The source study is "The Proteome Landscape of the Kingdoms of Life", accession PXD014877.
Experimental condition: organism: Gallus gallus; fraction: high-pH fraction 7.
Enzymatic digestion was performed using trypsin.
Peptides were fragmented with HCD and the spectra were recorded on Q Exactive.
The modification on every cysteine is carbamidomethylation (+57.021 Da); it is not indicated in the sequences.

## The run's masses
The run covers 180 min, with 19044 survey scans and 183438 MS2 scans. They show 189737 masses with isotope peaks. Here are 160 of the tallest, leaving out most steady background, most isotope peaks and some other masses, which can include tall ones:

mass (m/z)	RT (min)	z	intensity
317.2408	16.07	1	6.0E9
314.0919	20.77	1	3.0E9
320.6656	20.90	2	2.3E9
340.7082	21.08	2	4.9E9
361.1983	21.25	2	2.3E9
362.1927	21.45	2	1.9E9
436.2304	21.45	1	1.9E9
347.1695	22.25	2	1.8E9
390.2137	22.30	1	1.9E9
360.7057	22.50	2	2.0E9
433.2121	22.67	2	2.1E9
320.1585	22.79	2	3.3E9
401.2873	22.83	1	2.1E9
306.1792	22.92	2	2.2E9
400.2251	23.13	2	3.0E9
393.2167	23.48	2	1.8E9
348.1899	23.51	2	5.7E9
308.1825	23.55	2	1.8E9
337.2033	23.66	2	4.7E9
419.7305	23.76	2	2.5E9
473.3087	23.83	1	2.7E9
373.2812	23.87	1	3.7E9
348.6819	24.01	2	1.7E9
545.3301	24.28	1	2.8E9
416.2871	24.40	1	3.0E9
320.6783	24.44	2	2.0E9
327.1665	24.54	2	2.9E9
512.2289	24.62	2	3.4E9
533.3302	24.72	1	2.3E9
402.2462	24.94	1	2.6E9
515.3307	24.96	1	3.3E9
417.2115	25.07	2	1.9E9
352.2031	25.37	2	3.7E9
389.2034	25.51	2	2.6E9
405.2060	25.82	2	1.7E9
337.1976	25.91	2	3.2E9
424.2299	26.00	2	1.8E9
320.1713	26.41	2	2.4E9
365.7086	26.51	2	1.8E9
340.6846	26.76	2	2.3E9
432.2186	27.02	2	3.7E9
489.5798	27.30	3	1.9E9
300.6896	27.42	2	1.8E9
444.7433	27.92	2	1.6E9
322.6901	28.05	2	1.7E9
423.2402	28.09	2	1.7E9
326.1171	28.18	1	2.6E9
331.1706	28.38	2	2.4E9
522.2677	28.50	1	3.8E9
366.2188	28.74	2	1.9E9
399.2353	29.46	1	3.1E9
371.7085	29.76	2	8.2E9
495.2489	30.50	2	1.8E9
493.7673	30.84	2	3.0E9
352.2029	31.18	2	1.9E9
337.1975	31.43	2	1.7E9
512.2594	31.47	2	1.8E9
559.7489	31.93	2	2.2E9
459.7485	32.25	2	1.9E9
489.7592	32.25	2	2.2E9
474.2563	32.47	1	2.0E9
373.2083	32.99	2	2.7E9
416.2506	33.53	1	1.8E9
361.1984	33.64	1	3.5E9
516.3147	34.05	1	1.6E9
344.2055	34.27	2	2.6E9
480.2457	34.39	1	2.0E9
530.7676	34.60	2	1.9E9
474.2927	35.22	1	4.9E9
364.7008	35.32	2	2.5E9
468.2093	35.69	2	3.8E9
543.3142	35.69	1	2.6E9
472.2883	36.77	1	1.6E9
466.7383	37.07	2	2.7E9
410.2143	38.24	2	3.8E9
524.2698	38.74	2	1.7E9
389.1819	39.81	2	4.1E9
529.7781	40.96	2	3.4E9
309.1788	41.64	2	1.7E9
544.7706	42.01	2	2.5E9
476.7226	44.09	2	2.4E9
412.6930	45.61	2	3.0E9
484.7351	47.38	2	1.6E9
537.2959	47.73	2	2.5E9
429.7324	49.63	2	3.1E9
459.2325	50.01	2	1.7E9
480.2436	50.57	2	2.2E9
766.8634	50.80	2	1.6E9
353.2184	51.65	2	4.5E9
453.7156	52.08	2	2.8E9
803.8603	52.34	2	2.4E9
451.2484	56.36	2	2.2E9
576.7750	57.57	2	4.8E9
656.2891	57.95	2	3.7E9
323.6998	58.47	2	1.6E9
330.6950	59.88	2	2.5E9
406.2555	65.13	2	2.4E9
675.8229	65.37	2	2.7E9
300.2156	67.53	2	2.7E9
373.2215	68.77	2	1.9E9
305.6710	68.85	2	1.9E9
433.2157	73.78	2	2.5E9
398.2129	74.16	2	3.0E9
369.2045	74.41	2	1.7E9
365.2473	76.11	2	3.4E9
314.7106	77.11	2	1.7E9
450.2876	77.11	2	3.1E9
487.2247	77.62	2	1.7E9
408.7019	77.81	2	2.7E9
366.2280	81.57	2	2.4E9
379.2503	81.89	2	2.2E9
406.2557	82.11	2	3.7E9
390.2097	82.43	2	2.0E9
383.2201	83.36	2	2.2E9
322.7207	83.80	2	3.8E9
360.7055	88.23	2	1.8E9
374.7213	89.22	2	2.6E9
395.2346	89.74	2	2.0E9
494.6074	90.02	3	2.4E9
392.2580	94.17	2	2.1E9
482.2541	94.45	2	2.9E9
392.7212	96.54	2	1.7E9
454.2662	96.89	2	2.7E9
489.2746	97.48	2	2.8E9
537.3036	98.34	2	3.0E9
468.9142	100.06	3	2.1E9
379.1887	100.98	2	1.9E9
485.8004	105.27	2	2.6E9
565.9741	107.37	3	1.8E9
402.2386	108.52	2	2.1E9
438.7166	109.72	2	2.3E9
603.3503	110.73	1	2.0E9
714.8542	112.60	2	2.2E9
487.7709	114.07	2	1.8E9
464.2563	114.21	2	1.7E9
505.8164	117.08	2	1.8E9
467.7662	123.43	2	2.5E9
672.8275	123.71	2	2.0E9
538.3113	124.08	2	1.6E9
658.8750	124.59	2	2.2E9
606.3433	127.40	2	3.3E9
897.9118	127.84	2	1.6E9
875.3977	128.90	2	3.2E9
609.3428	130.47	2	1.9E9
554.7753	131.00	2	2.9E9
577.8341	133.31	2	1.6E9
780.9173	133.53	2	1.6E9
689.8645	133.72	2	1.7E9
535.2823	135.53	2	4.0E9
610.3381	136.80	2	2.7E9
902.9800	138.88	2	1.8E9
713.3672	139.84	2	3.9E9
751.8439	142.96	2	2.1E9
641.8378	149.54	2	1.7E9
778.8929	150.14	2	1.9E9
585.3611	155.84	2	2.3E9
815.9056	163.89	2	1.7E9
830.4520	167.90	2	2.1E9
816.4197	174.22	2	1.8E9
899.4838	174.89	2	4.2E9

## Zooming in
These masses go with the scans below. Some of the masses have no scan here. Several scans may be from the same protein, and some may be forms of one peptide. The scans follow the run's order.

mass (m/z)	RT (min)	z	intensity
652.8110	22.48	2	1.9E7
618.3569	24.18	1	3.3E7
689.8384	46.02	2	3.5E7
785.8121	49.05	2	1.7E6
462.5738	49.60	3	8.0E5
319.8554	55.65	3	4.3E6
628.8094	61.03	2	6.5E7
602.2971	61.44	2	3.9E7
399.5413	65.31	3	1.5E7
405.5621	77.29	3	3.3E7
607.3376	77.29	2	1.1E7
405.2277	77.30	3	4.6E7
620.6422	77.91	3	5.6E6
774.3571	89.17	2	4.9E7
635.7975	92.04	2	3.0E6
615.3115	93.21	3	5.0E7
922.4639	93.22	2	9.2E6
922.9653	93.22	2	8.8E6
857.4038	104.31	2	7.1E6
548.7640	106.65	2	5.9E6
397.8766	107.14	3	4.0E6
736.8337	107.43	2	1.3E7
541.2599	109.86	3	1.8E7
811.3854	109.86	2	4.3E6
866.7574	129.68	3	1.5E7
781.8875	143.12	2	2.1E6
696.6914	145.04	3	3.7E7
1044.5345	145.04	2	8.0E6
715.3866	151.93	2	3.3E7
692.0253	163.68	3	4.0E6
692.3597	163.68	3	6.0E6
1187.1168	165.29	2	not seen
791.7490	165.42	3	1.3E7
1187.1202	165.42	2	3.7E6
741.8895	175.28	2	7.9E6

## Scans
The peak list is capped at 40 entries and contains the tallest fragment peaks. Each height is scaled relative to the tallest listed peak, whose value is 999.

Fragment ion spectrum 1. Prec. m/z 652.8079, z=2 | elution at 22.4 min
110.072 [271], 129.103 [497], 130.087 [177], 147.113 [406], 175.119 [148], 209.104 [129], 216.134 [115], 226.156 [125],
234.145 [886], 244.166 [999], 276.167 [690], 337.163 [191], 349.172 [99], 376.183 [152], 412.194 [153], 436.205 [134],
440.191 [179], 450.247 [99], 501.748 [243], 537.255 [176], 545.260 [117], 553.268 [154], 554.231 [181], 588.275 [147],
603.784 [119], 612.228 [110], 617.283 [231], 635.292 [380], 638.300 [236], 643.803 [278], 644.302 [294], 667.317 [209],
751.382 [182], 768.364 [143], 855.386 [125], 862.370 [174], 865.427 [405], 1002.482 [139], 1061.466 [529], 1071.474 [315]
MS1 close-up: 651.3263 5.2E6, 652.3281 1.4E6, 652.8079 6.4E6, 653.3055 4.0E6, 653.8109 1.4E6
Peptide candidates:
1. AGSSHNLTTSDSK [0.99]
Source protein: Ral GTPase activating protein catalytic subunit alpha 2 (RALGAPA2, A0A8V0YYS5)
Assigned peaks:
imm. H	110.072
y1-H2O	129.103
y1-NH3	130.087
y1	147.113
y2-H2O	216.134
y2	234.145
y3	349.172
a5	412.194
y4	436.205
b5	440.191
y9^2	501.748
y5	537.255
y10^2	545.260
b6	554.231
y12^2	617.283
y6	638.300
prec-H2O^2	643.803
prec-NH3^2	644.302
b7	667.317
y7	751.382
b8	768.364
y8	865.427
y9	1002.482
b11	1071.474

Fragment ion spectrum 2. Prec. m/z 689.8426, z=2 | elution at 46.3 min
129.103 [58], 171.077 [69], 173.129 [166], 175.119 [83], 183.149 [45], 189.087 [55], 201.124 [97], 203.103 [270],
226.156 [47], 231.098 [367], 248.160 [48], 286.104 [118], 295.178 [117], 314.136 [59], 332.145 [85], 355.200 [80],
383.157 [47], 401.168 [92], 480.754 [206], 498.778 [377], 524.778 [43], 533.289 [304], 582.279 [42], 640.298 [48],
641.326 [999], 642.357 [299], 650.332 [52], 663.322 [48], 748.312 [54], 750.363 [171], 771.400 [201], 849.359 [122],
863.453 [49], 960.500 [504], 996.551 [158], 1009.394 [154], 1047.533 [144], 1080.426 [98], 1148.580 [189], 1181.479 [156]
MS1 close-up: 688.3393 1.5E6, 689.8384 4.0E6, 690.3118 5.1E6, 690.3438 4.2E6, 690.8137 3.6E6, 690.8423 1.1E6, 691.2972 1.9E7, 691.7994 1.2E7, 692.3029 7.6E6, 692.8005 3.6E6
Peptide candidates:
1. TETSPISNTAETK [0.90]
Source protein: Lysine-specific demethylase (KDM3B, A0A8V0YN65)
Assigned peaks:
y1-H2O	129.103
a2	203.103
b2	231.098
y2	248.160
b3-H2O	314.136
b3	332.145
b4-H2O	401.168
y9^2	480.754
y7	750.363
y8	863.453
y9	960.500
y10	1047.533
y11	1148.580

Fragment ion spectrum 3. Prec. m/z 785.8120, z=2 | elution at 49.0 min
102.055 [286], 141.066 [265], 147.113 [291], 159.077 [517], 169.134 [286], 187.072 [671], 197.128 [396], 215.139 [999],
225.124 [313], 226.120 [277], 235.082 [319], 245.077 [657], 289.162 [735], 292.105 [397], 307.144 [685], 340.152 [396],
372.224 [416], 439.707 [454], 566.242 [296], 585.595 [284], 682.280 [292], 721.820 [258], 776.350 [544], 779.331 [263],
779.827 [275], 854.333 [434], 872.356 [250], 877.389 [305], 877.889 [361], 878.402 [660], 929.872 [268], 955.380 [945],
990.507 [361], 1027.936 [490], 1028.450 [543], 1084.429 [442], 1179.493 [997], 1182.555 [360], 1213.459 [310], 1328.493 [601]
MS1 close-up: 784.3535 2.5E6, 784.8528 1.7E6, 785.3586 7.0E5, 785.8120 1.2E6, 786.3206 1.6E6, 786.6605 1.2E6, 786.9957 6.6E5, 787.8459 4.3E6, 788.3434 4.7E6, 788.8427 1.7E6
Peptide candidates:
1. ELDEETCQCVCK [0.99]
Source protein: Vascular endothelial growth factor C (VEGFC, A0A8V0XD22)
Assigned peaks:
a1	102.055
y1	147.113
a2	215.139
b2-H2O	225.124
y2	307.144
b3-H2O	340.152
y4	566.242
y6	854.333
y7	955.380
y8	1084.429
y9	1213.459
y10	1328.493

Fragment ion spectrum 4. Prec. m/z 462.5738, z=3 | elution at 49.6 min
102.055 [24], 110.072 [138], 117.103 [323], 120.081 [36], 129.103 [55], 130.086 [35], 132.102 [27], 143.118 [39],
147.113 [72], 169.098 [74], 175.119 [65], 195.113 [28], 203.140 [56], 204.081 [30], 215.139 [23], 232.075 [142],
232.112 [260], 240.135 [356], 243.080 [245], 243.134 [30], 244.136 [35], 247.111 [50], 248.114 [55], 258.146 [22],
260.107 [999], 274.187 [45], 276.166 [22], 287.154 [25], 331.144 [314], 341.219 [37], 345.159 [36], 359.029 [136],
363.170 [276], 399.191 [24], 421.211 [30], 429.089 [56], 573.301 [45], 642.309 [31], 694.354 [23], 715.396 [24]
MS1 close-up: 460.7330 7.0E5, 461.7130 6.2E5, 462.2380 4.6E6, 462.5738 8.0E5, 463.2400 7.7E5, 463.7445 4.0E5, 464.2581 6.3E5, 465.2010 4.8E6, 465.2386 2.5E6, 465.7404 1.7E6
Peptide candidates:
1. KDTEPAVAPSDVR isolated at M+1 [0.60]
Source protein: Ral GTPase activating protein catalytic subunit alpha 2 (RALGAPA2, A0A8V0YYS5), if the peptide is right
Assigned peaks:
imm. E	102.055
y1	175.119
y3^2	195.113
y2	274.187
y5^2	287.154
y5	573.301
b6	642.309

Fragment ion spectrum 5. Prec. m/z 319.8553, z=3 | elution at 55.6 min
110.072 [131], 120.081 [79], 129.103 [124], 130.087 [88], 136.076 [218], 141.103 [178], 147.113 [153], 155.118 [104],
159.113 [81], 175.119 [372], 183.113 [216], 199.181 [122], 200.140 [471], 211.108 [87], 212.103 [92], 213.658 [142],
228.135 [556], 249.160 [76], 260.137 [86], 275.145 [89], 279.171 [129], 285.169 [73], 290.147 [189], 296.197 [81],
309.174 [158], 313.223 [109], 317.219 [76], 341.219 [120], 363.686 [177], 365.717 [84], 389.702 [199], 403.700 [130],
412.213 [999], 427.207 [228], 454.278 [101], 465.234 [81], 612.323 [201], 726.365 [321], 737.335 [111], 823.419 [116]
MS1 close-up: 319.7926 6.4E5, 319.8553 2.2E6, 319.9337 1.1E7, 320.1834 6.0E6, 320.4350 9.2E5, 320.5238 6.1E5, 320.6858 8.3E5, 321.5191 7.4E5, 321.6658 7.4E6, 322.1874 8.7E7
Peptide candidates:
1. NIIYHAVK [0.65]
2. NILYHAVK [0.30]
Source protein: Lysine-specific demethylase (KDM3B, A0A8V0YN65) (or a close relative)
Assigned peaks, taking the likeliest candidate:
imm. H	110.072
y1-H2O	129.103
y1-NH3	130.087
imm. Y	136.076
y1	147.113
y3^2	159.113
a2	200.140
b2-NH3	211.108
b2	228.135
y5^2	309.174
a3	313.223
y3	317.219
b3	341.219
y6^2	365.717
y4	454.278

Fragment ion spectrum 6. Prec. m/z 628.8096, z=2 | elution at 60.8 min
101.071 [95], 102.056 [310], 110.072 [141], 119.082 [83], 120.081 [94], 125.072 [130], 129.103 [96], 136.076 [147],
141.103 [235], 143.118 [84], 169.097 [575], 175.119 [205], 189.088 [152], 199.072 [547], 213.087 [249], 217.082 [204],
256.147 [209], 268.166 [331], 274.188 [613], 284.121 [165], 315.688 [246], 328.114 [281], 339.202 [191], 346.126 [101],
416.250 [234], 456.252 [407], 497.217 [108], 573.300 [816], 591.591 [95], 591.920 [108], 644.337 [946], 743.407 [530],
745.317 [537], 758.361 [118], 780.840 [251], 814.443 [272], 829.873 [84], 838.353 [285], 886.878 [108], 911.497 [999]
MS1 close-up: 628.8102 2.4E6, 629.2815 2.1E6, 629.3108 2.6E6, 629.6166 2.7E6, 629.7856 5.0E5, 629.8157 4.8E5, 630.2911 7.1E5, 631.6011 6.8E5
Peptide candidates:
1. DTEPAVAPSDVR [0.99]
Source protein: Ral GTPase activating protein catalytic subunit alpha 2 (RALGAPA2, A0A8V0YYS5)
Assigned peaks:
imm. E	102.056
int(PA-CO)	141.103
int(PA)	169.097
y1	175.119
a2	189.088
b2-H2O	199.072
b2	217.082
int(PAV)	268.166
y2	274.188
b3-H2O	328.114
int(PAVA)	339.202
b3	346.126
y9^2	456.252
y5	573.300
y6	644.337
y7	743.407
y8	814.443
y9	911.497

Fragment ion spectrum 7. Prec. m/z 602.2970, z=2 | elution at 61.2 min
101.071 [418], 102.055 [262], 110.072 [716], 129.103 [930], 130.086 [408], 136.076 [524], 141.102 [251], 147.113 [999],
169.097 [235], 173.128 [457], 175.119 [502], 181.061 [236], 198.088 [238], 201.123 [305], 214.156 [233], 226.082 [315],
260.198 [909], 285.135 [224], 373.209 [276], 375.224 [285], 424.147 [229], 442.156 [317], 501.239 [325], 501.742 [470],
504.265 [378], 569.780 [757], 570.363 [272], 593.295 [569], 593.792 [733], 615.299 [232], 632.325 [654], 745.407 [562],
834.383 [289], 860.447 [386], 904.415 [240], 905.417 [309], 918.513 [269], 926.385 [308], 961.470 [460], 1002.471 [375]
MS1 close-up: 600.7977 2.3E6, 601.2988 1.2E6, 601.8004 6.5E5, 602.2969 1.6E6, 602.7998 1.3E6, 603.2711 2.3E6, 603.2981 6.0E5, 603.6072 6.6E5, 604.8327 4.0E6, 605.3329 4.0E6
Peptide candidates:
1. QNTDLQEDLK [0.99]
Source protein: Calcium-binding and coiled-coil domain-containing protein 2 (CALCOCO2, A0A8V1A0N6)
Assigned peaks:
a1	101.071
imm. E	102.055
y1-H2O	129.103
y1-NH3	130.086
y1	147.113
b2-NH3	226.082
y2	260.198
y6^2	373.209
y3	375.224
b4-NH3	442.156
y4	504.265
prec-H2O^2	593.295
prec-NH3^2	593.792
y5-NH3	615.299
y5	632.325
y6	745.407
y7	860.447
b8-H2O	926.385
y8	961.470

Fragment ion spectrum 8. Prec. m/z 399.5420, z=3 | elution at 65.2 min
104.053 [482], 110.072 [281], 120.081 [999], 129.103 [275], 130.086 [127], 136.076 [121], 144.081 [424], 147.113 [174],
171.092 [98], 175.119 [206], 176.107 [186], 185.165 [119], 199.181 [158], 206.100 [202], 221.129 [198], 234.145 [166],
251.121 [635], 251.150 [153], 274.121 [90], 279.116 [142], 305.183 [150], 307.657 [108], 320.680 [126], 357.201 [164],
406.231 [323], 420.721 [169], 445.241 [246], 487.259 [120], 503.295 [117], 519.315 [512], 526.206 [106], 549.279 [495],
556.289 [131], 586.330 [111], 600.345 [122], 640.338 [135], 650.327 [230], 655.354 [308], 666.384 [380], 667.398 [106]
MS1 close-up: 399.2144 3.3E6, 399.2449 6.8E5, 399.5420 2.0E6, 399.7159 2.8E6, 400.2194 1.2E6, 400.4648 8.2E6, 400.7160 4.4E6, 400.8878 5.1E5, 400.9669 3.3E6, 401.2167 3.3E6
Peptide candidates:
1. LLCLHDPSNK [0.60]
Source protein: Lysine-specific demethylase (KDM3B, A0A8V0YN65), if the peptide is right
Assigned peaks:
imm. H	110.072
y1-H2O	129.103
y1-NH3	130.086
y1	147.113
a2	199.181
y4	445.241

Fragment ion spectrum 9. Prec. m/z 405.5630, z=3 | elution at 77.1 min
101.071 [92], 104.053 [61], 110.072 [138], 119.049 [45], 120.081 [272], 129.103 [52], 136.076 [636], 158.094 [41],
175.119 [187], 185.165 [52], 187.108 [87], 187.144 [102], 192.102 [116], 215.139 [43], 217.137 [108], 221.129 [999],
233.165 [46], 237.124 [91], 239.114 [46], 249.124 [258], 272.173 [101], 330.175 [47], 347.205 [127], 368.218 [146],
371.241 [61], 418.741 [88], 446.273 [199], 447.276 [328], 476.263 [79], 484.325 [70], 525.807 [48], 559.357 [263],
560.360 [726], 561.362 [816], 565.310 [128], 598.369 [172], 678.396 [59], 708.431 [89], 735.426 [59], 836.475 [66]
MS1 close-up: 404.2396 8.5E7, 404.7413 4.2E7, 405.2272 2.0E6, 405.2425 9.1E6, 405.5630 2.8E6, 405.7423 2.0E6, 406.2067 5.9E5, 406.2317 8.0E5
Peptide candidates:
1. YTLTHNIVPR isolated at M+1 [0.99]
Source protein: Calcium-binding and coiled-coil domain-containing protein 2 (CALCOCO2, A0A8V1A0N6)
Assigned peaks:
imm. H	110.072
imm. Y	136.076
y1-NH3	158.094
y1	175.119
a2	237.124
y2	272.173
y6^2	368.218
y3	371.241
y7^2	418.741
y4	484.325
y9^2	525.807
y5	598.369
y6	735.426
y7	836.475

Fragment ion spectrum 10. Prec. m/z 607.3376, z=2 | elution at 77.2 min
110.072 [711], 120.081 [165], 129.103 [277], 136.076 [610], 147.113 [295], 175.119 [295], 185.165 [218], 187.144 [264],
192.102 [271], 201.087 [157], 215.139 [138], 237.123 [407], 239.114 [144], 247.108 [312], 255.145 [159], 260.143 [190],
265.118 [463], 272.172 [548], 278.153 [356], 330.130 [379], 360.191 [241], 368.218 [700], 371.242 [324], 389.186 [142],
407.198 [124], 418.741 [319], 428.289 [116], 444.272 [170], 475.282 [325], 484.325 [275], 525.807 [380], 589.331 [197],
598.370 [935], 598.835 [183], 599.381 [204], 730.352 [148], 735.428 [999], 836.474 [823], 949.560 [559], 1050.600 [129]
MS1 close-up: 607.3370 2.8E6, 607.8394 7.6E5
Peptide candidates:
1. YTLTHNIVPR [0.99]
Source protein: Calcium-binding and coiled-coil domain-containing protein 2 (CALCOCO2, A0A8V1A0N6)
Assigned peaks:
imm. H	110.072
imm. Y	136.076
y1	175.119
int(TL-CO)	187.144
int(TL)	215.139
a2	237.123
int(TH)	239.114
b2-H2O	247.108
y2-NH3	255.145
b2	265.118
y2	272.172
b3-H2O	360.191
y6^2	368.218
y3	371.242
y7^2	418.741
y8^2	475.282
y4	484.325
y9^2	525.807
y5	598.370
b6	730.352
y6	735.428
y7	836.474
y8	949.560
y9	1050.600

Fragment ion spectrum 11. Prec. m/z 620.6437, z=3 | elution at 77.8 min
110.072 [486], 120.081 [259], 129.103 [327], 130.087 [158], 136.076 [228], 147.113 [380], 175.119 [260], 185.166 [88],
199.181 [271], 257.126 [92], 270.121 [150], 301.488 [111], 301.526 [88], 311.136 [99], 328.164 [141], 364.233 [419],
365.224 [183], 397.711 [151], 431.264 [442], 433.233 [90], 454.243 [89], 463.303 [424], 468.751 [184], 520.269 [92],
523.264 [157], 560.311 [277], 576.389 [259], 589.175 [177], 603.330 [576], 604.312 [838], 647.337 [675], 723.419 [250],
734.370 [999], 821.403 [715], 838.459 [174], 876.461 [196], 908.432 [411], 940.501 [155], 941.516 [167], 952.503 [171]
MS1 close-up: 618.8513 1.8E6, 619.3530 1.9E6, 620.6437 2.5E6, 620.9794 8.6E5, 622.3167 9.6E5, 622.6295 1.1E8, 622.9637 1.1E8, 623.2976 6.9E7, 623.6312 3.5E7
Peptide candidates:
1. LIHVIM(ox)DNSSSSEGGGLK [0.99]
Source protein: Lysine-specific demethylase (KDM3B, A0A8V0YN65)
Assigned peaks:
imm. H	110.072
y1-H2O	129.103
y1-NH3	130.087
y1	147.113
a2	199.181
b3	364.233
y5	431.264
b4	463.303
b9^2	520.269
y6	560.311
b5	576.389
y7	647.337
b6	723.419
y8	734.370
y9	821.403
b7	838.459
y10	908.432
b8	952.503

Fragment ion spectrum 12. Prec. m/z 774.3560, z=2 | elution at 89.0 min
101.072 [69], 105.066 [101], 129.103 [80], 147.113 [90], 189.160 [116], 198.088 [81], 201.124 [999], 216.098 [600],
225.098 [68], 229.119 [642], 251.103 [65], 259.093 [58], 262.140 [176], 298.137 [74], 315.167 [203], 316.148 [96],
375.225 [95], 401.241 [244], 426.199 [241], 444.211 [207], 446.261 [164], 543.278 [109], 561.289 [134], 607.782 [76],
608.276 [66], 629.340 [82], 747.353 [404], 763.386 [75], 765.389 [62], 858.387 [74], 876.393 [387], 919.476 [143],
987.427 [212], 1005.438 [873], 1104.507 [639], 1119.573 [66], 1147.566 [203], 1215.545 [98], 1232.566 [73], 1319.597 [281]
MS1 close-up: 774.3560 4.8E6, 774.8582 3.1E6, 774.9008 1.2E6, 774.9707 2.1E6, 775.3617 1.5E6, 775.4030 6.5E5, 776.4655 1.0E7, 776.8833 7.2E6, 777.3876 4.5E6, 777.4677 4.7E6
Peptide candidates:
1. DISQVEEGEDALDK [0.99]
Source protein: Ral GTPase activating protein catalytic subunit alpha 2 (RALGAPA2, A0A8V0YYS5)
Assigned peaks:
imm. Q	101.072
y1-H2O	129.103
y1	147.113
int(SQ-H2O)	198.088
a2	201.124
int(SQ)	216.098
b2	229.119
int(EE)	259.093
y2	262.140
b3-H2O	298.137
int(SQV)	315.167
b3	316.148
y3	375.225
b4-H2O	426.199
b4	444.211
y4	446.261
b5	543.278
y5	561.289
y11-H2O^2	607.782
y11-NH3^2	608.276
y7	747.353
b8	858.387
y8	876.393
b9	987.427
y9	1005.438
y10	1104.507
y11-NH3	1215.545
y11	1232.566
y12	1319.597

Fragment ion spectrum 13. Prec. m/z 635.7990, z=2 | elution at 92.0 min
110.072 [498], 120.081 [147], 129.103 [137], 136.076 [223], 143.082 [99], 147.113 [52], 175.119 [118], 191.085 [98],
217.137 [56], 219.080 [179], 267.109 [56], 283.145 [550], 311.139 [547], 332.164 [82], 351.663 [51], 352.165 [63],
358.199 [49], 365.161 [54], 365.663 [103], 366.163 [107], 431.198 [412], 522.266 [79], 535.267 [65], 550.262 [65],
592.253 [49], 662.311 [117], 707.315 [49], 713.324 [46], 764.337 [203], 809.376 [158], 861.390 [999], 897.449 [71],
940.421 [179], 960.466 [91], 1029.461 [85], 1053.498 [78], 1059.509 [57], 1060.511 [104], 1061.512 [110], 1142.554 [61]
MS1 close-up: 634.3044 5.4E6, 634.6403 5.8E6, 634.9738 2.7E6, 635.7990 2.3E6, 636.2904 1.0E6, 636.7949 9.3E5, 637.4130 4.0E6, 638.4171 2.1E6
Peptide candidates:
1. FYVPGGDVTCR [0.99]
Source protein: Calcium-binding and coiled-coil domain-containing protein 2 (CALCOCO2, A0A8V1A0N6)
Assigned peaks:
imm. F	120.081
imm. Y	136.076
y1	175.119
a2	283.145
b2	311.139
y8^2	431.198
y4	535.267
y6	707.315
y7	764.337
y8	861.390
y9	960.466
Further peaks fit a co-eluting peptide: SMIMFGSQENK, 2+, precursor 636.29. Ions: y1 147.113, b2 219.080, b3 332.164, y6 662.311, y7 809.376, y8 940.421, y9 1053.498

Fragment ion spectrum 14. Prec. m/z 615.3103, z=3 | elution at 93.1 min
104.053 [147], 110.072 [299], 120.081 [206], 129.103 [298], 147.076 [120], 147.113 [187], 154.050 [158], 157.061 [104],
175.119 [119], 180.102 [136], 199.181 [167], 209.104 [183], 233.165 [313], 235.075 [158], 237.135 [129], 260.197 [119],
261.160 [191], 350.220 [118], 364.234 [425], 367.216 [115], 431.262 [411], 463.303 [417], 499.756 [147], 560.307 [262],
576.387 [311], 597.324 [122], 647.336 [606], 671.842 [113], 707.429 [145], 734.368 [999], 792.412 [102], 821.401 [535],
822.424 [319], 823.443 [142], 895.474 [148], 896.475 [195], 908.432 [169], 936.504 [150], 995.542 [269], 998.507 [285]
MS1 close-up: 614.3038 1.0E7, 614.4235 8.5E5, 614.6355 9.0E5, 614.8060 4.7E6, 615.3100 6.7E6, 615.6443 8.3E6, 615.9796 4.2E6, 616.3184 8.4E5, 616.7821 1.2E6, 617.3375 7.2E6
Relative to scan 11, the neutral mass is about 16.00 Da lighter. The peaks in common include scan 11's b5, y1, y5, y6, y7, y8, y9 and y10. Shifted by that mass: that scan's b6 to 707.429, b8 to 936.504.
Peptide candidates:
1. LIHVIMDNSSSSEGGGLK [0.99]
Source protein: Lysine-specific demethylase (KDM3B, A0A8V0YN65)
Assigned peaks:
imm. M	104.053
imm. H	110.072
y1-H2O	129.103
y1	147.113
a2	199.181
int(HV)	237.135
y2	260.197
int(IHV)	350.220
b3	364.234
y5	431.262
b4	463.303
y6	560.307
b5	576.387
y7	647.336
b6	707.429
y8	734.368
y9	821.401
y10	908.432
b8	936.504

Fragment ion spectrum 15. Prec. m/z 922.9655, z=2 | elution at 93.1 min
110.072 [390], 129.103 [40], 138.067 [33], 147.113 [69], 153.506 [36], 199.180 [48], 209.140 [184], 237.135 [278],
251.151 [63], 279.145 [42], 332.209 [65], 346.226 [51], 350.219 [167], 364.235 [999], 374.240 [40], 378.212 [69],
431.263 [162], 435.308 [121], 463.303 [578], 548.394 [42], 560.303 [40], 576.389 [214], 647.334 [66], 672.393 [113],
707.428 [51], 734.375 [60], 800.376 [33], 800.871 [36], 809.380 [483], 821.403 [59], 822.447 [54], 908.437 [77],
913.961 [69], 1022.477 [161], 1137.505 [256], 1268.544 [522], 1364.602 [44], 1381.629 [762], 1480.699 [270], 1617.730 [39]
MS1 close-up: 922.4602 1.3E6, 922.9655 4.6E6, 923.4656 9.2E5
Peptide candidates:
1. LIHVIMDNSSSSEGGGLK isolated at M+1 [0.99]
Source protein: Lysine-specific demethylase (KDM3B, A0A8V0YN65)
Assigned peaks:
imm. H	110.072
y1-H2O	129.103
y1	147.113
a2	199.180
int(HV-CO)	209.140
int(HV)	237.135
int(IH)	251.151
b3-H2O	346.226
int(IHV)	350.219
b3	364.235
y4	374.240
y5	431.263
a4	435.308
b4	463.303
a5	548.394
y6	560.303
b5	576.389
y7	647.334
b6	707.428
y8	734.375
y16-H2O^2	800.376
y16-NH3^2	800.871
y16^2	809.380
y9	821.403
b7	822.447
y10	908.437
prec-NH3^2	913.961
y11	1022.477
y12	1137.505
y13	1268.544
y14-NH3	1364.602
y14	1381.629
y15	1480.699

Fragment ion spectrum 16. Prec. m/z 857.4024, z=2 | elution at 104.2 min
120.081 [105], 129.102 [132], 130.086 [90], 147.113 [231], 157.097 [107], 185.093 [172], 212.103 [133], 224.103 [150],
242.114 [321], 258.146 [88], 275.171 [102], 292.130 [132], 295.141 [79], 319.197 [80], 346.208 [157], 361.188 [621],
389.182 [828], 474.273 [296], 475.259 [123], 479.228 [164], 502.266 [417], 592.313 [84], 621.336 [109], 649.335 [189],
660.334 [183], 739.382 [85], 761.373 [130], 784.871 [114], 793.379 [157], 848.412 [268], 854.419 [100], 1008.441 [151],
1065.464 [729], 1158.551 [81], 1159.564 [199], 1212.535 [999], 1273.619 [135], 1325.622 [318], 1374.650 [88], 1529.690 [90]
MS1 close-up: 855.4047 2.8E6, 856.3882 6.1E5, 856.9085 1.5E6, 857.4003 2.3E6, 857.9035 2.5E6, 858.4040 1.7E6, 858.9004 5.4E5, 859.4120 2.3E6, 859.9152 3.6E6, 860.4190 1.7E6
Peptide candidates:
1. PSGFIFGCSTGQEAQK [0.99]
Source protein: Lysine-specific demethylase (KDM3B, A0A8V0YN65)
Assigned peaks:
imm. F	120.081
y1-H2O	129.102
y1-NH3	130.086
y1	147.113
a2	157.097
b2	185.093
b3-H2O	224.103
b3	242.114
y2-NH3	258.146
y2	275.171
int(SGF)	292.130
y3	346.208
a4	361.188
b4	389.182
a5	474.273
b5	502.266
a6	621.336
b6	649.335
y6	660.334
y7	761.373
y8	848.412
y9	1008.441
y10	1065.464
y11	1212.535
y12	1325.622
y14	1529.690

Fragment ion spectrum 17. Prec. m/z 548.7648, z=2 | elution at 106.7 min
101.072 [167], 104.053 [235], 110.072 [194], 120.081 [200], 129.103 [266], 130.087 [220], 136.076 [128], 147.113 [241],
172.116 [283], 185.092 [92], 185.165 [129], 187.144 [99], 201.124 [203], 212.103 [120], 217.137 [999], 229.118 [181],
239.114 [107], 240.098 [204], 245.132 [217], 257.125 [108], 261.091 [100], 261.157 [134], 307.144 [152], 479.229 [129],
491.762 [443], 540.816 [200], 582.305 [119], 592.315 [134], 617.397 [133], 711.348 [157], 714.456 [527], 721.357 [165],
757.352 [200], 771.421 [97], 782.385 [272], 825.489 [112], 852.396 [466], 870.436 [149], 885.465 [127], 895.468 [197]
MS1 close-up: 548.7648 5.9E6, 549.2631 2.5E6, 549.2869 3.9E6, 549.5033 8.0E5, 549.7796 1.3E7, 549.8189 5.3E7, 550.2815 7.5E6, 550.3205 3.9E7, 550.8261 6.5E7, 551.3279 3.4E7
Peptide candidates:
1. MIMELSMNK [0.99]
Source protein: Ral GTPase activating protein catalytic subunit alpha 2 (RALGAPA2, A0A8V0YYS5)
Assigned peaks:
imm. M	104.053
y1-H2O	129.103
y1-NH3	130.087
y1	147.113
a2	217.137
b2	245.132
y2	261.157
y4	479.229
y5	592.315
y6	721.357
y7	852.396

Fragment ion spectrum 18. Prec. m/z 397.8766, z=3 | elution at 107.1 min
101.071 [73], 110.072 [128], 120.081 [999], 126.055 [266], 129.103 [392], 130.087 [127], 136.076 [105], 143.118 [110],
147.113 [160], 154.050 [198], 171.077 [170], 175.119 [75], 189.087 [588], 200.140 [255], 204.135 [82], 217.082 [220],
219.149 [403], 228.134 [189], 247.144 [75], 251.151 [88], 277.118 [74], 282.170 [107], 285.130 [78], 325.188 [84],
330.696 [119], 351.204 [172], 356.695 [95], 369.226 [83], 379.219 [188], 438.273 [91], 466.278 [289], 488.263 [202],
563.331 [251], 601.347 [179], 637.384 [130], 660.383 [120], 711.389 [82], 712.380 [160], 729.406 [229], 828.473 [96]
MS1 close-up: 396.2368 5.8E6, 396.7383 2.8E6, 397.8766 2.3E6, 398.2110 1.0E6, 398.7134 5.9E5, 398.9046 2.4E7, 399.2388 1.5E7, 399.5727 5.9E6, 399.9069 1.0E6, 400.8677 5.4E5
Peptide candidates:
1. SSYPPPPPPPR [0.99]
Source protein: DUF547 domain-containing protein (CFC21_073691, A0A9R1HNE7, Triticum aestivum)
Assigned peaks:
imm. Y	136.076
y1	175.119
y5^2	282.170
y6^2	330.696
y3	369.226
y7^2	379.219
y4	466.278
y5	563.331
y6	660.383

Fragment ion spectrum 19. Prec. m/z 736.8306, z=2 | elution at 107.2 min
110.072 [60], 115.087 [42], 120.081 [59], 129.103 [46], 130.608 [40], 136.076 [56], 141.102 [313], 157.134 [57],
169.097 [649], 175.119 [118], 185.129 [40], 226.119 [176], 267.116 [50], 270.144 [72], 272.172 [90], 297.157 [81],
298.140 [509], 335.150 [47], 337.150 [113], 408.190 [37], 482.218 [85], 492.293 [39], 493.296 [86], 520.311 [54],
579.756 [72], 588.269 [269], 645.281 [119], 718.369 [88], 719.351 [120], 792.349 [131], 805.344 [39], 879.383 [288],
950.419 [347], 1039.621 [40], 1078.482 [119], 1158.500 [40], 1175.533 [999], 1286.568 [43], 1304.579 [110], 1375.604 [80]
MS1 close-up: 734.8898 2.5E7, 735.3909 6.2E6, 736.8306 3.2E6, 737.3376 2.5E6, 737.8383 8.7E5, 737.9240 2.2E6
Peptide candidates:
1. PAEPQASFYFCR [0.90]
Source protein: Ral GTPase activating protein catalytic subunit alpha 2 (RALGAPA2, A0A8V0YYS5)
Assigned peaks:
imm. F	120.081
imm. Y	136.076
a2	141.102
b2	169.097
y1	175.119
int(PQ)	226.119
a3	270.144
int(PQA)	297.157
b3	298.140
y2	335.150
y3	482.218
y9-NH3^2	579.756
y9^2	588.269
y4	645.281
y5	792.349
y6	879.383
y7	950.419
y8	1078.482
y9-NH3	1158.500
y9	1175.533
y10-H2O	1286.568
y10	1304.579
y11	1375.604

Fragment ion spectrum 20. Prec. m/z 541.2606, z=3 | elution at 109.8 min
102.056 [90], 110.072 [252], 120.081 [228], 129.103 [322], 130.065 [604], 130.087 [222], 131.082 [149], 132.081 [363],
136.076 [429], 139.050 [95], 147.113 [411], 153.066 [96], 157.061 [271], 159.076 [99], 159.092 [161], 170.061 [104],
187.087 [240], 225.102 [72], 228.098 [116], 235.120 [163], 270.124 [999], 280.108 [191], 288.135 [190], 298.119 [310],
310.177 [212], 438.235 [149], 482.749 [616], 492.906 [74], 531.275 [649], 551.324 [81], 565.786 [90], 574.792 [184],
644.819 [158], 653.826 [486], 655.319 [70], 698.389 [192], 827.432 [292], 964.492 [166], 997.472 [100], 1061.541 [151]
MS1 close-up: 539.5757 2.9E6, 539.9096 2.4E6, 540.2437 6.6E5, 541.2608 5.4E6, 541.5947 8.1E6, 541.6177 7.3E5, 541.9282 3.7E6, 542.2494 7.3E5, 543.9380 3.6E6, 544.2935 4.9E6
Peptide candidates:
1. EWGTSPHEFLGAYK [0.99]
Source protein: Chromosome 1 open reading frame 50 (C1orf50, A0A8V0ZKS9)
Assigned peaks:
a1	102.056
imm. H	110.072
imm. F	120.081
y1-H2O	129.103
y1-NH3	130.087
int(GT-CO)	131.082
imm. Y	136.076
y1	147.113
int(GT)	159.076
imm. W	159.092
int(PH)	235.120
a2	288.135
b2-H2O	298.119
y2	310.177
y4	438.235
y8^2	482.749
y9^2	531.275
y5	551.324
y10-H2O^2	565.786
y10^2	574.792
y12-H2O^2	644.819
y12^2	653.826
y6	698.389
y7	827.432
y8	964.492
y9	1061.541

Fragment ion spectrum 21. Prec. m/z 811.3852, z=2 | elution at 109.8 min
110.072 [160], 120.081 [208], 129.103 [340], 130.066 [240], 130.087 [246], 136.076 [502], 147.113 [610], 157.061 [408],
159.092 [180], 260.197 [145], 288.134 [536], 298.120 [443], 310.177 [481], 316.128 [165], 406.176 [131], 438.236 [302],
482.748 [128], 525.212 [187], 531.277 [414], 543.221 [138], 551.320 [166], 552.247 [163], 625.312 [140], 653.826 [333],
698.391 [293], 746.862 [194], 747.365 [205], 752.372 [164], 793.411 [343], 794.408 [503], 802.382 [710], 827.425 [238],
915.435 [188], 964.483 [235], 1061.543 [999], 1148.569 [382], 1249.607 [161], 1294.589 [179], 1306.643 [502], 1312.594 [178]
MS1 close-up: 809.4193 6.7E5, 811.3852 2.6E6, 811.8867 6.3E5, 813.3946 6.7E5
The same neutral mass as scan 20, in a different charge state and at about the same time. The peaks in common include that scan's y5, y6, y7, y8, y8^2, y9, y9^2 and y12^2.
Peptide candidates:
1. EWGTSPHEFLGAYK [0.99]
Source protein: Chromosome 1 open reading frame 50 (C1orf50, A0A8V0ZKS9)
Assigned peaks:
imm. H	110.072
imm. F	120.081
y1-H2O	129.103
y1-NH3	130.087
imm. Y	136.076
y1	147.113
imm. W	159.092
a2	288.134
b2-H2O	298.120
y2	310.177
b2	316.128
y4	438.236
y8^2	482.748
y9^2	531.277
b5-H2O	543.221
y5	551.320
y11^2	625.312
y12^2	653.826
y6	698.391
y13^2	746.862
y13^2 isotope	747.365
prec-H2O^2	802.382
y7	827.425
y8	964.483
y9	1061.543
y10	1148.569
y11	1249.607
b12-H2O	1294.589
y12	1306.643
b12	1312.594

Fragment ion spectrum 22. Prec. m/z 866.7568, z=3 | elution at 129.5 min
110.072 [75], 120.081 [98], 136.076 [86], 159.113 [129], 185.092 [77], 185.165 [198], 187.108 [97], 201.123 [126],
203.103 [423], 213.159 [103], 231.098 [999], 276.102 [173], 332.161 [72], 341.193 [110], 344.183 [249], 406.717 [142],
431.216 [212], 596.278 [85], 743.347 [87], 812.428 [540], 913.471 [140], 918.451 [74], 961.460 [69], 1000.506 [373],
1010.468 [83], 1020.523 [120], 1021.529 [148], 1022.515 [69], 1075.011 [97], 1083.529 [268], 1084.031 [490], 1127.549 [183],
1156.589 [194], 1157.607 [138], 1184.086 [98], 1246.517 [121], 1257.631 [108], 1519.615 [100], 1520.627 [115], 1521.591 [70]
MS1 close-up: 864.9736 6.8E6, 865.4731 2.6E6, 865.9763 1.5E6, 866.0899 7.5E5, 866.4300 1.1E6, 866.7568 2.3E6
Peptide candidates:
1. TELSPFSGFASSQTGVSTPSTSVGHK isolated at M+2 [0.85]
Source protein: Lysine-specific demethylase (KDM3B, A0A8V0YN65)
Assigned peaks:
imm. H	110.072
imm. F	120.081
int(VS-CO)	159.113
int(SP)	185.092
int(VS)	187.108
int(LS)	201.123
a2	203.103
b2	231.098
int(SPF)	332.161
y3	341.193
b3	344.183
y8^2	406.717
b4	431.216
y8	812.428
y9	913.471
y20^2	961.460
y10	1000.506
y22-NH3^2	1075.011
y22^2	1083.529
y22^2 isotope	1084.031
y12	1156.589
y13	1257.631

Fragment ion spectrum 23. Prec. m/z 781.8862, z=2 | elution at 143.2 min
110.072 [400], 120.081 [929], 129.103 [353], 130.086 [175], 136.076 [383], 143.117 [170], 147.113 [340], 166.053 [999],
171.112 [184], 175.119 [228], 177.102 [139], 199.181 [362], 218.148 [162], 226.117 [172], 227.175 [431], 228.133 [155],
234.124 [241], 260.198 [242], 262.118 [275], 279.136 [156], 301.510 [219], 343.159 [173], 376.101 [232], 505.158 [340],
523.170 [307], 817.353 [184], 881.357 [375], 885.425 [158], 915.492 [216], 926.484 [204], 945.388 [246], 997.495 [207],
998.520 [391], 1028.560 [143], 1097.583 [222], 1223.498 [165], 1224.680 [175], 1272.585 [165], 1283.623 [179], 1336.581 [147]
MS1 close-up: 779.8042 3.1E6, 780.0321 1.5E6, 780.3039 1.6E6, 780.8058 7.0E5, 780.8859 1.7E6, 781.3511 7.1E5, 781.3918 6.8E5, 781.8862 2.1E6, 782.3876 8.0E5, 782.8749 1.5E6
Peptide candidates:
1. LLLNDLGM(ox)NSWDR [0.90]
Source protein: Ral GTPase activating protein catalytic subunit alpha 2 (RALGAPA2, A0A8V0YYS5)
Assigned peaks:
y1	175.119
a2	199.181
b2	227.175
y7-CH4SO	817.353
y7	881.357

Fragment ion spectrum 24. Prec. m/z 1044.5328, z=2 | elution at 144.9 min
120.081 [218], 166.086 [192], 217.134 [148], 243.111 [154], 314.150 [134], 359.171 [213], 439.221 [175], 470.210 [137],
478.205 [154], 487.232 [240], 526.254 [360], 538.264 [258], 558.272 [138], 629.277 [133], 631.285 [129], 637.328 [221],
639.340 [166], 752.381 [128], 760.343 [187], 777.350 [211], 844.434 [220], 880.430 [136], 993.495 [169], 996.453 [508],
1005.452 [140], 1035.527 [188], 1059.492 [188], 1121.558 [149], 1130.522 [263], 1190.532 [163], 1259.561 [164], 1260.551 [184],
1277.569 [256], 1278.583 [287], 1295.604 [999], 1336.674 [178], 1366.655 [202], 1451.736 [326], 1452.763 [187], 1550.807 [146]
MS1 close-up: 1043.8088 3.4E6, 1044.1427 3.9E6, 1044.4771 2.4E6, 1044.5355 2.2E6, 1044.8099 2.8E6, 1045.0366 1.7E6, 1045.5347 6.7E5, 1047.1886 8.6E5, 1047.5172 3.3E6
Peptide candidates:
1. TALDHVDQLQSQLLSYEK [0.99]
Source protein: Calcium-binding and coiled-coil domain-containing protein 2 (CALCOCO2, A0A8V1A0N6)
Assigned peaks:
y3	439.221
y4	526.254
b5	538.264
b6	637.328
y5	639.340
y14^2	844.434
b8	880.430
b9	993.495
prec-H2O^2	1035.527
b10	1121.558
b12	1336.674
y12	1451.736
y13	1550.807

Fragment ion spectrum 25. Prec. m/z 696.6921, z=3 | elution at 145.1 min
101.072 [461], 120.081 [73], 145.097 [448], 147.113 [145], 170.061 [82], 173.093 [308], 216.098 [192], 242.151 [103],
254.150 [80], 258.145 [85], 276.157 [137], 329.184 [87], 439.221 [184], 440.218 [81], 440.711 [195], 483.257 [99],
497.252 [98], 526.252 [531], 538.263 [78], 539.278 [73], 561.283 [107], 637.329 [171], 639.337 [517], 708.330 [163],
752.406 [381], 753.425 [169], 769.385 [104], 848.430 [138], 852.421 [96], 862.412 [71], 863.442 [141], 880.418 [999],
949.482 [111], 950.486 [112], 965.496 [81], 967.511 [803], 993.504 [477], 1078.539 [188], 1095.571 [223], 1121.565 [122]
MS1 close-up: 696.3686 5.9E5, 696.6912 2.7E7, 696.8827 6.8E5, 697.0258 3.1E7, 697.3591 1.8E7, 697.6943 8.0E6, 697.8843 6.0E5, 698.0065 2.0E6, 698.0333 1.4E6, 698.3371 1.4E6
The same neutral mass as scan 24, at another charge and at about the same time. Shared peaks include scan 24's b5, b6, b8, b9, b10, y3, y4 and y5.
Peptide candidates:
1. TALDHVDQLQSQLLSYEK [0.99]
Source protein: Calcium-binding and coiled-coil domain-containing protein 2 (CALCOCO2, A0A8V1A0N6)
Assigned peaks:
imm. Q	101.072
a2	145.097
y1	147.113
b2	173.093
int(QS)	216.098
int(QL)	242.151
y2-H2O	258.145
y2	276.157
int(LQS)	329.184
y3	439.221
b8^2	440.711
b9^2	497.252
y4	526.252
b5	538.263
y9-H2O^2	539.278
b10^2	561.283
b6	637.329
y5	639.337
a8	852.421
b8-H2O	862.412
b8	880.418
y8-NH3	950.486
y8	967.511
b9	993.504
y9-NH3	1078.539
y9	1095.571
b10	1121.565

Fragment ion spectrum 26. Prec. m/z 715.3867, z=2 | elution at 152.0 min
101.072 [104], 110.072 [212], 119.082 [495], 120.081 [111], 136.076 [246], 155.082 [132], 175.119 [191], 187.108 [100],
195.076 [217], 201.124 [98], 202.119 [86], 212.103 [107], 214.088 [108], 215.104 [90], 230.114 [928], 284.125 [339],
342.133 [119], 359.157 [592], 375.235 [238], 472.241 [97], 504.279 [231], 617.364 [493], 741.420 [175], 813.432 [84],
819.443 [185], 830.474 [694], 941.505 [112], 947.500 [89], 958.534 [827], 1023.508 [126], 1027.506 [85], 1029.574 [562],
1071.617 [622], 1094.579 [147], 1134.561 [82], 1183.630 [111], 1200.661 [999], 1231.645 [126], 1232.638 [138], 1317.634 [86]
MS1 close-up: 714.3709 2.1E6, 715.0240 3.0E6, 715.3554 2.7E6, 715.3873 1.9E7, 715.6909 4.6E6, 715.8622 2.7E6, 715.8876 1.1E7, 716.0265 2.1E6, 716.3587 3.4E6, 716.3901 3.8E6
Peptide candidates:
1. TQELQNVLESLR [0.99]
Source protein: Calcium-binding and coiled-coil domain-containing protein 2 (CALCOCO2, A0A8V1A0N6)
Assigned peaks:
imm. Q	101.072
y1	175.119
int(SL)	201.124
a2	202.119
b2-H2O	212.103
b2	230.114
b3-NH3	342.133
b3	359.157
y3	375.235
b4	472.241
y4	504.279
y5	617.364
y7	830.474
y8-NH3	941.505
y8	958.534
y9	1071.617
y10-NH3	1183.630
y10	1200.661

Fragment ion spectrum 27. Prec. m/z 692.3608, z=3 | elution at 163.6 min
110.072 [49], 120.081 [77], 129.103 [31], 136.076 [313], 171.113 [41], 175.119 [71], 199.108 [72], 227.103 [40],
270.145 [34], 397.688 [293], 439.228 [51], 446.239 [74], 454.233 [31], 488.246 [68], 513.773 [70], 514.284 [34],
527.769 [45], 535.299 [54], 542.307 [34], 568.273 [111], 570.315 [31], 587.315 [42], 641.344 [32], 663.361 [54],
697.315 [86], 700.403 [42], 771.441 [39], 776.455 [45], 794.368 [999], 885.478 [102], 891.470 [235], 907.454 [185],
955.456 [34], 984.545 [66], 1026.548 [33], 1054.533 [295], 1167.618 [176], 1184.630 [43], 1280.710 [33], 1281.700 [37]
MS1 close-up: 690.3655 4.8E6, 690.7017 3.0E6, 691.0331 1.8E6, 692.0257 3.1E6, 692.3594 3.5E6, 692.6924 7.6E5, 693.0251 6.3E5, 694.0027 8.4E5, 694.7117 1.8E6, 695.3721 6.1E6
Peptide candidates:
1. VGQHLGALDYLLPEEYTR isolated at M+1 [0.99]
Source protein: AarF domain-containing protein kinase 1 (ADCK1, Q5ZMT7)
Assigned peaks:
imm. H	110.072
a2	129.103
imm. Y	136.076
int(LG)	171.113
y1	175.119
int(PE-CO)	199.108
int(PE)	227.103
y6^2	397.688
y3	439.228
b9^2	446.239
y7^2	454.233
b10^2	527.769
b5	535.299
y4	568.273
b7	663.361
y5	697.315
y6	794.368
b9	891.470
y7	907.454
b10	1054.533
b11	1167.618
b12	1280.710

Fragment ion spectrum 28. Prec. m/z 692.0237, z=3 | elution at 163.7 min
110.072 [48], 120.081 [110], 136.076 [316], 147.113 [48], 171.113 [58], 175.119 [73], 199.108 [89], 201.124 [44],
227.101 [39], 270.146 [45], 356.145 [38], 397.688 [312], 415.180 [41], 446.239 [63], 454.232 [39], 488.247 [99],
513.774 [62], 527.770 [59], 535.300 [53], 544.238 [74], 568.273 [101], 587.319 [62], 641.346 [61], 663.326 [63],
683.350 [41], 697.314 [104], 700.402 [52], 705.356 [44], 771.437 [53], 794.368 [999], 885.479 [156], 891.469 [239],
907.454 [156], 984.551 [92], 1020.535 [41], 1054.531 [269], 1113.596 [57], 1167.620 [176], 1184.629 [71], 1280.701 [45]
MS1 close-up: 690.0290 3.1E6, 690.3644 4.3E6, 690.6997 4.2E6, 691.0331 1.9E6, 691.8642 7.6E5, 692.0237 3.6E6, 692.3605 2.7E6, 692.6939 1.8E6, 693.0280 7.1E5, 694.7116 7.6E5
Peptide candidates:
1. VGQHLGALDYLLPEEYTR [0.90]
Source protein: AarF domain-containing protein kinase 1 (ADCK1, Q5ZMT7)
Assigned peaks:
imm. H	110.072
imm. Y	136.076
int(LG)	171.113
y1	175.119
int(PE-CO)	199.108
int(PE)	227.101
int(PEE)	356.145
y6^2	397.688
b9^2	446.239
y7^2	454.232
b10^2	527.770
b5	535.300
y4	568.273
y5	697.314
y6	794.368
b9	891.469
y7	907.454
y8	1020.535
b10	1054.531
b11	1167.620
b12	1280.701

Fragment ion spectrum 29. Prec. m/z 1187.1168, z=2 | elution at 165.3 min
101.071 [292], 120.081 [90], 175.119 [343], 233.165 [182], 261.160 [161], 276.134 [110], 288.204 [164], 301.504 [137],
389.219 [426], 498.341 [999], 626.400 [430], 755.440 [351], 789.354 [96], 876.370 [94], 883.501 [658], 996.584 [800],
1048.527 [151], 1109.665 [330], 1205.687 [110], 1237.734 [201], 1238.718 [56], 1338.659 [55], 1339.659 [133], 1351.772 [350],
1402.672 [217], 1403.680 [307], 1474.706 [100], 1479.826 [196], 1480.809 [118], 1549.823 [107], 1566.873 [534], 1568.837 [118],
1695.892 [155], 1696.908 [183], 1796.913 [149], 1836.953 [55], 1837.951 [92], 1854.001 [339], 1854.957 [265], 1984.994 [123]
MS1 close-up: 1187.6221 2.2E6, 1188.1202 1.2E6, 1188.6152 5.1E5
Peptide candidates:
1. LFQMGTESQNQILQEQPLLR [0.99]
Source protein: Lysine-specific demethylase (KDM3B, A0A8V0YN65)
Assigned peaks:
imm. Q	101.071
imm. F	120.081
y1	175.119
a2	233.165
b2	261.160
int(FQ)	276.134
y2	288.204
b3	389.219
y4	498.341
y5	626.400
y6	755.440
b7-H2O	789.354
y7	883.501
y8	996.584
y18-NH3^2	1048.527
y9	1109.665
y10	1237.734
y11	1351.772
y12	1479.826
y13-NH3	1549.823
y13	1566.873
y14	1695.892
y14 isotope	1696.908
y16-NH3	1836.953
y16-NH3 isotope	1837.951

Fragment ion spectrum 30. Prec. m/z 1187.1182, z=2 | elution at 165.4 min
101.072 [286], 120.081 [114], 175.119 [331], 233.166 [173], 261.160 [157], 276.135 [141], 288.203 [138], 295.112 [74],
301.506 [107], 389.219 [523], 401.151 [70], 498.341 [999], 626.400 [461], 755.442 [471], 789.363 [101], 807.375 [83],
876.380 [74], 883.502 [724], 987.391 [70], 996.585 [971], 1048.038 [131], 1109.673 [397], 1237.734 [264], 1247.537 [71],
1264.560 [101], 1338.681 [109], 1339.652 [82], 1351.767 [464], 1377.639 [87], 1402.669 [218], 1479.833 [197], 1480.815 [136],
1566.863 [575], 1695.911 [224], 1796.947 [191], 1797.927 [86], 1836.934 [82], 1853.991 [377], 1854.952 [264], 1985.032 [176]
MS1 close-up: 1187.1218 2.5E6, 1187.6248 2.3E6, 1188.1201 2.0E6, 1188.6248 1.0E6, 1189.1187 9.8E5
The same precursor as scan 29 and at about the same time. The peaks in common include scan 29's y7, y8, y9, y10, y11, y12, y13 and y14.
Peptide candidates:
1. LFQMGTESQNQILQEQPLLR [0.99]
Source protein: Lysine-specific demethylase (KDM3B, A0A8V0YN65)
Assigned peaks:
imm. Q	101.072
imm. F	120.081
y1	175.119
a2	233.166
b2	261.160
int(FQ)	276.135
y2	288.203
b3	389.219
y4	498.341
y5	626.400
y6	755.442
b7-H2O	789.363
b7	807.375
b8-H2O	876.380
y7	883.502
y8	996.585
y18-H2O^2	1048.038
y9	1109.673
y10	1237.734
b11-NH3	1247.537
b11	1264.560
y11	1351.767
b12	1377.639
y12	1479.833
y13	1566.863
y14	1695.911
y15	1796.947
y16-NH3	1836.934
y16	1853.991
y17	1985.032

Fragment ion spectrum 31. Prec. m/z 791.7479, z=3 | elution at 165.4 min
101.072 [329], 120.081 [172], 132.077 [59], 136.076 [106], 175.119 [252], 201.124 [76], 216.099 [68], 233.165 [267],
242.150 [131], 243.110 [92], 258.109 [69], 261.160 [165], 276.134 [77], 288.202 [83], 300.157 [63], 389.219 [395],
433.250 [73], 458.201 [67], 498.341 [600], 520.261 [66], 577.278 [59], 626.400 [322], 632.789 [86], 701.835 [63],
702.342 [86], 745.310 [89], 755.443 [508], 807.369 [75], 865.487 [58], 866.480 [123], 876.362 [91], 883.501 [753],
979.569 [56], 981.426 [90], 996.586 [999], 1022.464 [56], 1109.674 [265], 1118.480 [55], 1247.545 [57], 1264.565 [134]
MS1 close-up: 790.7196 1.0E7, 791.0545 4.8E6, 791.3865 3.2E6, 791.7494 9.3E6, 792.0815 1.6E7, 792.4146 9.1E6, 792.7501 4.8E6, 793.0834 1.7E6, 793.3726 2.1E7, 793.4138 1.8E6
The same neutral mass as scan 30, at another charge and at about the same time. Recurring here: scan 30's y1, y2, y4, y5, y6, y7, y8 and y9.
Peptide candidates:
1. LFQMGTESQNQILQEQPLLR [0.99]
Source protein: Lysine-specific demethylase (KDM3B, A0A8V0YN65)
Assigned peaks:
imm. Q	101.072
imm. F	120.081
y1	175.119
int(SQ)	216.099
a2	233.165
int(QI)	242.150
int(QN)	243.110
int(QE)	258.109
b2	261.160
int(FQ)	276.134
y2	288.202
b3	389.219
y7-H2O^2	433.250
int(SQNQ)	458.201
y4	498.341
b4	520.261
b5	577.278
y5	626.400
y6	755.443
b7	807.369
y7-H2O	865.487
y7-NH3	866.480
y7	883.501
y8	996.586
b9	1022.464
y9	1109.674
b11-NH3	1247.545
b11	1264.565

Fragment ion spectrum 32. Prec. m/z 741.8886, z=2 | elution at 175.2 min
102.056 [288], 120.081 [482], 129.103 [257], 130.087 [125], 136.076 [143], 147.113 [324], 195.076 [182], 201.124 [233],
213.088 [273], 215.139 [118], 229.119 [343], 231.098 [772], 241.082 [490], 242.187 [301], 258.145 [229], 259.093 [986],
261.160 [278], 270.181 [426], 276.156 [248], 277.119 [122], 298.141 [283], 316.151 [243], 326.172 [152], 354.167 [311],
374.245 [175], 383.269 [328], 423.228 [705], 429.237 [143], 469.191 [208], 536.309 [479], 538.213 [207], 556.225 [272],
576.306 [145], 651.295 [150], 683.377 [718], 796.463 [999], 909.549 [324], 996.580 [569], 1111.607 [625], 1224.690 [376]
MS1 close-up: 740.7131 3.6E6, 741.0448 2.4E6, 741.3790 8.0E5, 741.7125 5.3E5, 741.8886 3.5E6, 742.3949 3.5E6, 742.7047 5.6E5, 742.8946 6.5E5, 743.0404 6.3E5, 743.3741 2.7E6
Peptide candidates:
1. EELDSILFLFEK [0.50]
2. EELDSILFIFEK [0.50]
Source protein: Ral GTPase activating protein catalytic subunit alpha 2 (RALGAPA2, A0A8V0YYS5)
Assigned peaks, taking the likeliest candidate:
a1	102.056
imm. F	120.081
y1-H2O	129.103
y1-NH3	130.087
y1	147.113
int(SI)	201.124
int(LD)	229.119
a2	231.098
b2-H2O	241.082
y2-H2O	258.145
b2	259.093
int(LF)	261.160
y2	276.156
int(FE)	277.119
int(LDS-H2O)	298.141
int(LDS)	316.151
b3-H2O	354.167
int(ILF)	374.245
y3	423.228
int(LDSI)	429.237
b4-H2O	469.191
y4	536.309
b5-H2O	556.225
y5	683.377
y6	796.463
y7	909.549
y8	996.580
y9	1111.607
y10	1224.690

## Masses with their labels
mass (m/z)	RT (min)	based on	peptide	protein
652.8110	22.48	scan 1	AGSSHNLTTSDSK	RALGAPA2
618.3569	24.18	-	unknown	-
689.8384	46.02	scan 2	TETSPISNTAETK	KDM3B
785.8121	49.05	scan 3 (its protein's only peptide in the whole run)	ELDEETCQCVCK	VEGFC (rests on one peptide)
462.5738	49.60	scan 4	KDTEPAVAPSDVR isolated at M+1 (uncertain)	RALGAPA2, if the peptide is right
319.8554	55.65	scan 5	NIIYHAVK (I or L uncertain)	KDM3B (or a close relative)
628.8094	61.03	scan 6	DTEPAVAPSDVR	RALGAPA2
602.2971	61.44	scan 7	QNTDLQEDLK	CALCOCO2
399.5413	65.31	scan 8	LLCLHDPSNK (uncertain)	KDM3B, if the peptide is right
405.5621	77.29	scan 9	YTLTHNIVPR isolated at M+1	CALCOCO2
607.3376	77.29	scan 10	YTLTHNIVPR	CALCOCO2
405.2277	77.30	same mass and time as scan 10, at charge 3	YTLTHNIVPR	CALCOCO2
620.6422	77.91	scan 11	LIHVIM(ox)DNSSSSEGGGLK	KDM3B
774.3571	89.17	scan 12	DISQVEEGEDALDK	RALGAPA2
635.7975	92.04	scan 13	FYVPGGDVTCR	CALCOCO2
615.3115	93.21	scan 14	LIHVIMDNSSSSEGGGLK	KDM3B
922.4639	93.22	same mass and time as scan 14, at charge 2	LIHVIMDNSSSSEGGGLK	KDM3B
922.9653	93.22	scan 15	LIHVIMDNSSSSEGGGLK isolated at M+1	KDM3B
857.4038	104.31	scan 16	PSGFIFGCSTGQEAQK	KDM3B
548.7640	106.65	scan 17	MIMELSMNK	RALGAPA2
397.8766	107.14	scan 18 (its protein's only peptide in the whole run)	SSYPPPPPPPR	DUF547 domain-containing protein (A0A9R1HNE7) (rests on one peptide)
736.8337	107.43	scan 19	PAEPQASFYFCR	RALGAPA2
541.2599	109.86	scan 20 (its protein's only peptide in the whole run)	EWGTSPHEFLGAYK	C1orf50 (rests on one peptide)
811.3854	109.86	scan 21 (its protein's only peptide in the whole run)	EWGTSPHEFLGAYK	C1orf50 (rests on one peptide)
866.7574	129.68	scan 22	TELSPFSGFASSQTGVSTPSTSVGHK isolated at M+2	KDM3B
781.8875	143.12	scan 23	LLLNDLGM(ox)NSWDR	RALGAPA2
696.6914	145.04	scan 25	TALDHVDQLQSQLLSYEK	CALCOCO2
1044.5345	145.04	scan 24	TALDHVDQLQSQLLSYEK	CALCOCO2
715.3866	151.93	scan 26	TQELQNVLESLR	CALCOCO2
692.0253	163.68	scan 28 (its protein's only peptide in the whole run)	VGQHLGALDYLLPEEYTR	ADCK1 (rests on one peptide)
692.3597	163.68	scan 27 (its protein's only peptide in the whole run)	VGQHLGALDYLLPEEYTR isolated at M+1	ADCK1 (rests on one peptide)
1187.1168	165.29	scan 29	LFQMGTESQNQILQEQPLLR	KDM3B
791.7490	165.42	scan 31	LFQMGTESQNQILQEQPLLR	KDM3B
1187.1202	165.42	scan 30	LFQMGTESQNQILQEQPLLR	KDM3B
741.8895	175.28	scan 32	EELDSILFLFEK (I or L uncertain)	RALGAPA2

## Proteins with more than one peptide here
- Scans 1, 6, 12, 17, 19, 23 and 32: 7 peptides of Ral GTPase activating protein catalytic subunit alpha 2 (RALGAPA2, A0A8V0YYS5). These scans cover residues 79-90, 553-561, 832-844, 1497-1508, 1557-1570 and 1642-1666 of its 1969 residues. Scan 4 may belong here too.
- Scans 2, 5, 11, 14, 15, 16, 22, 29, 30 and 31: 6 peptides of Lysine-specific demethylase (KDM3B, A0A8V0YN65). These scans cover residues 185-204, 275-292, 522-537, 659-684, 1208-1220 and 1751-1758 of its 1774 residues. 1 of the peptides could also come from a close relative. Scan 8 may belong here too.
- Scans 7, 9, 10, 13, 24, 25 and 26: 5 peptides of Calcium-binding and coiled-coil domain-containing protein 2 (CALCOCO2, A0A8V1A0N6). These scans cover residues 31-51, 169-178, 180-191 and 245-262 of its 470 residues.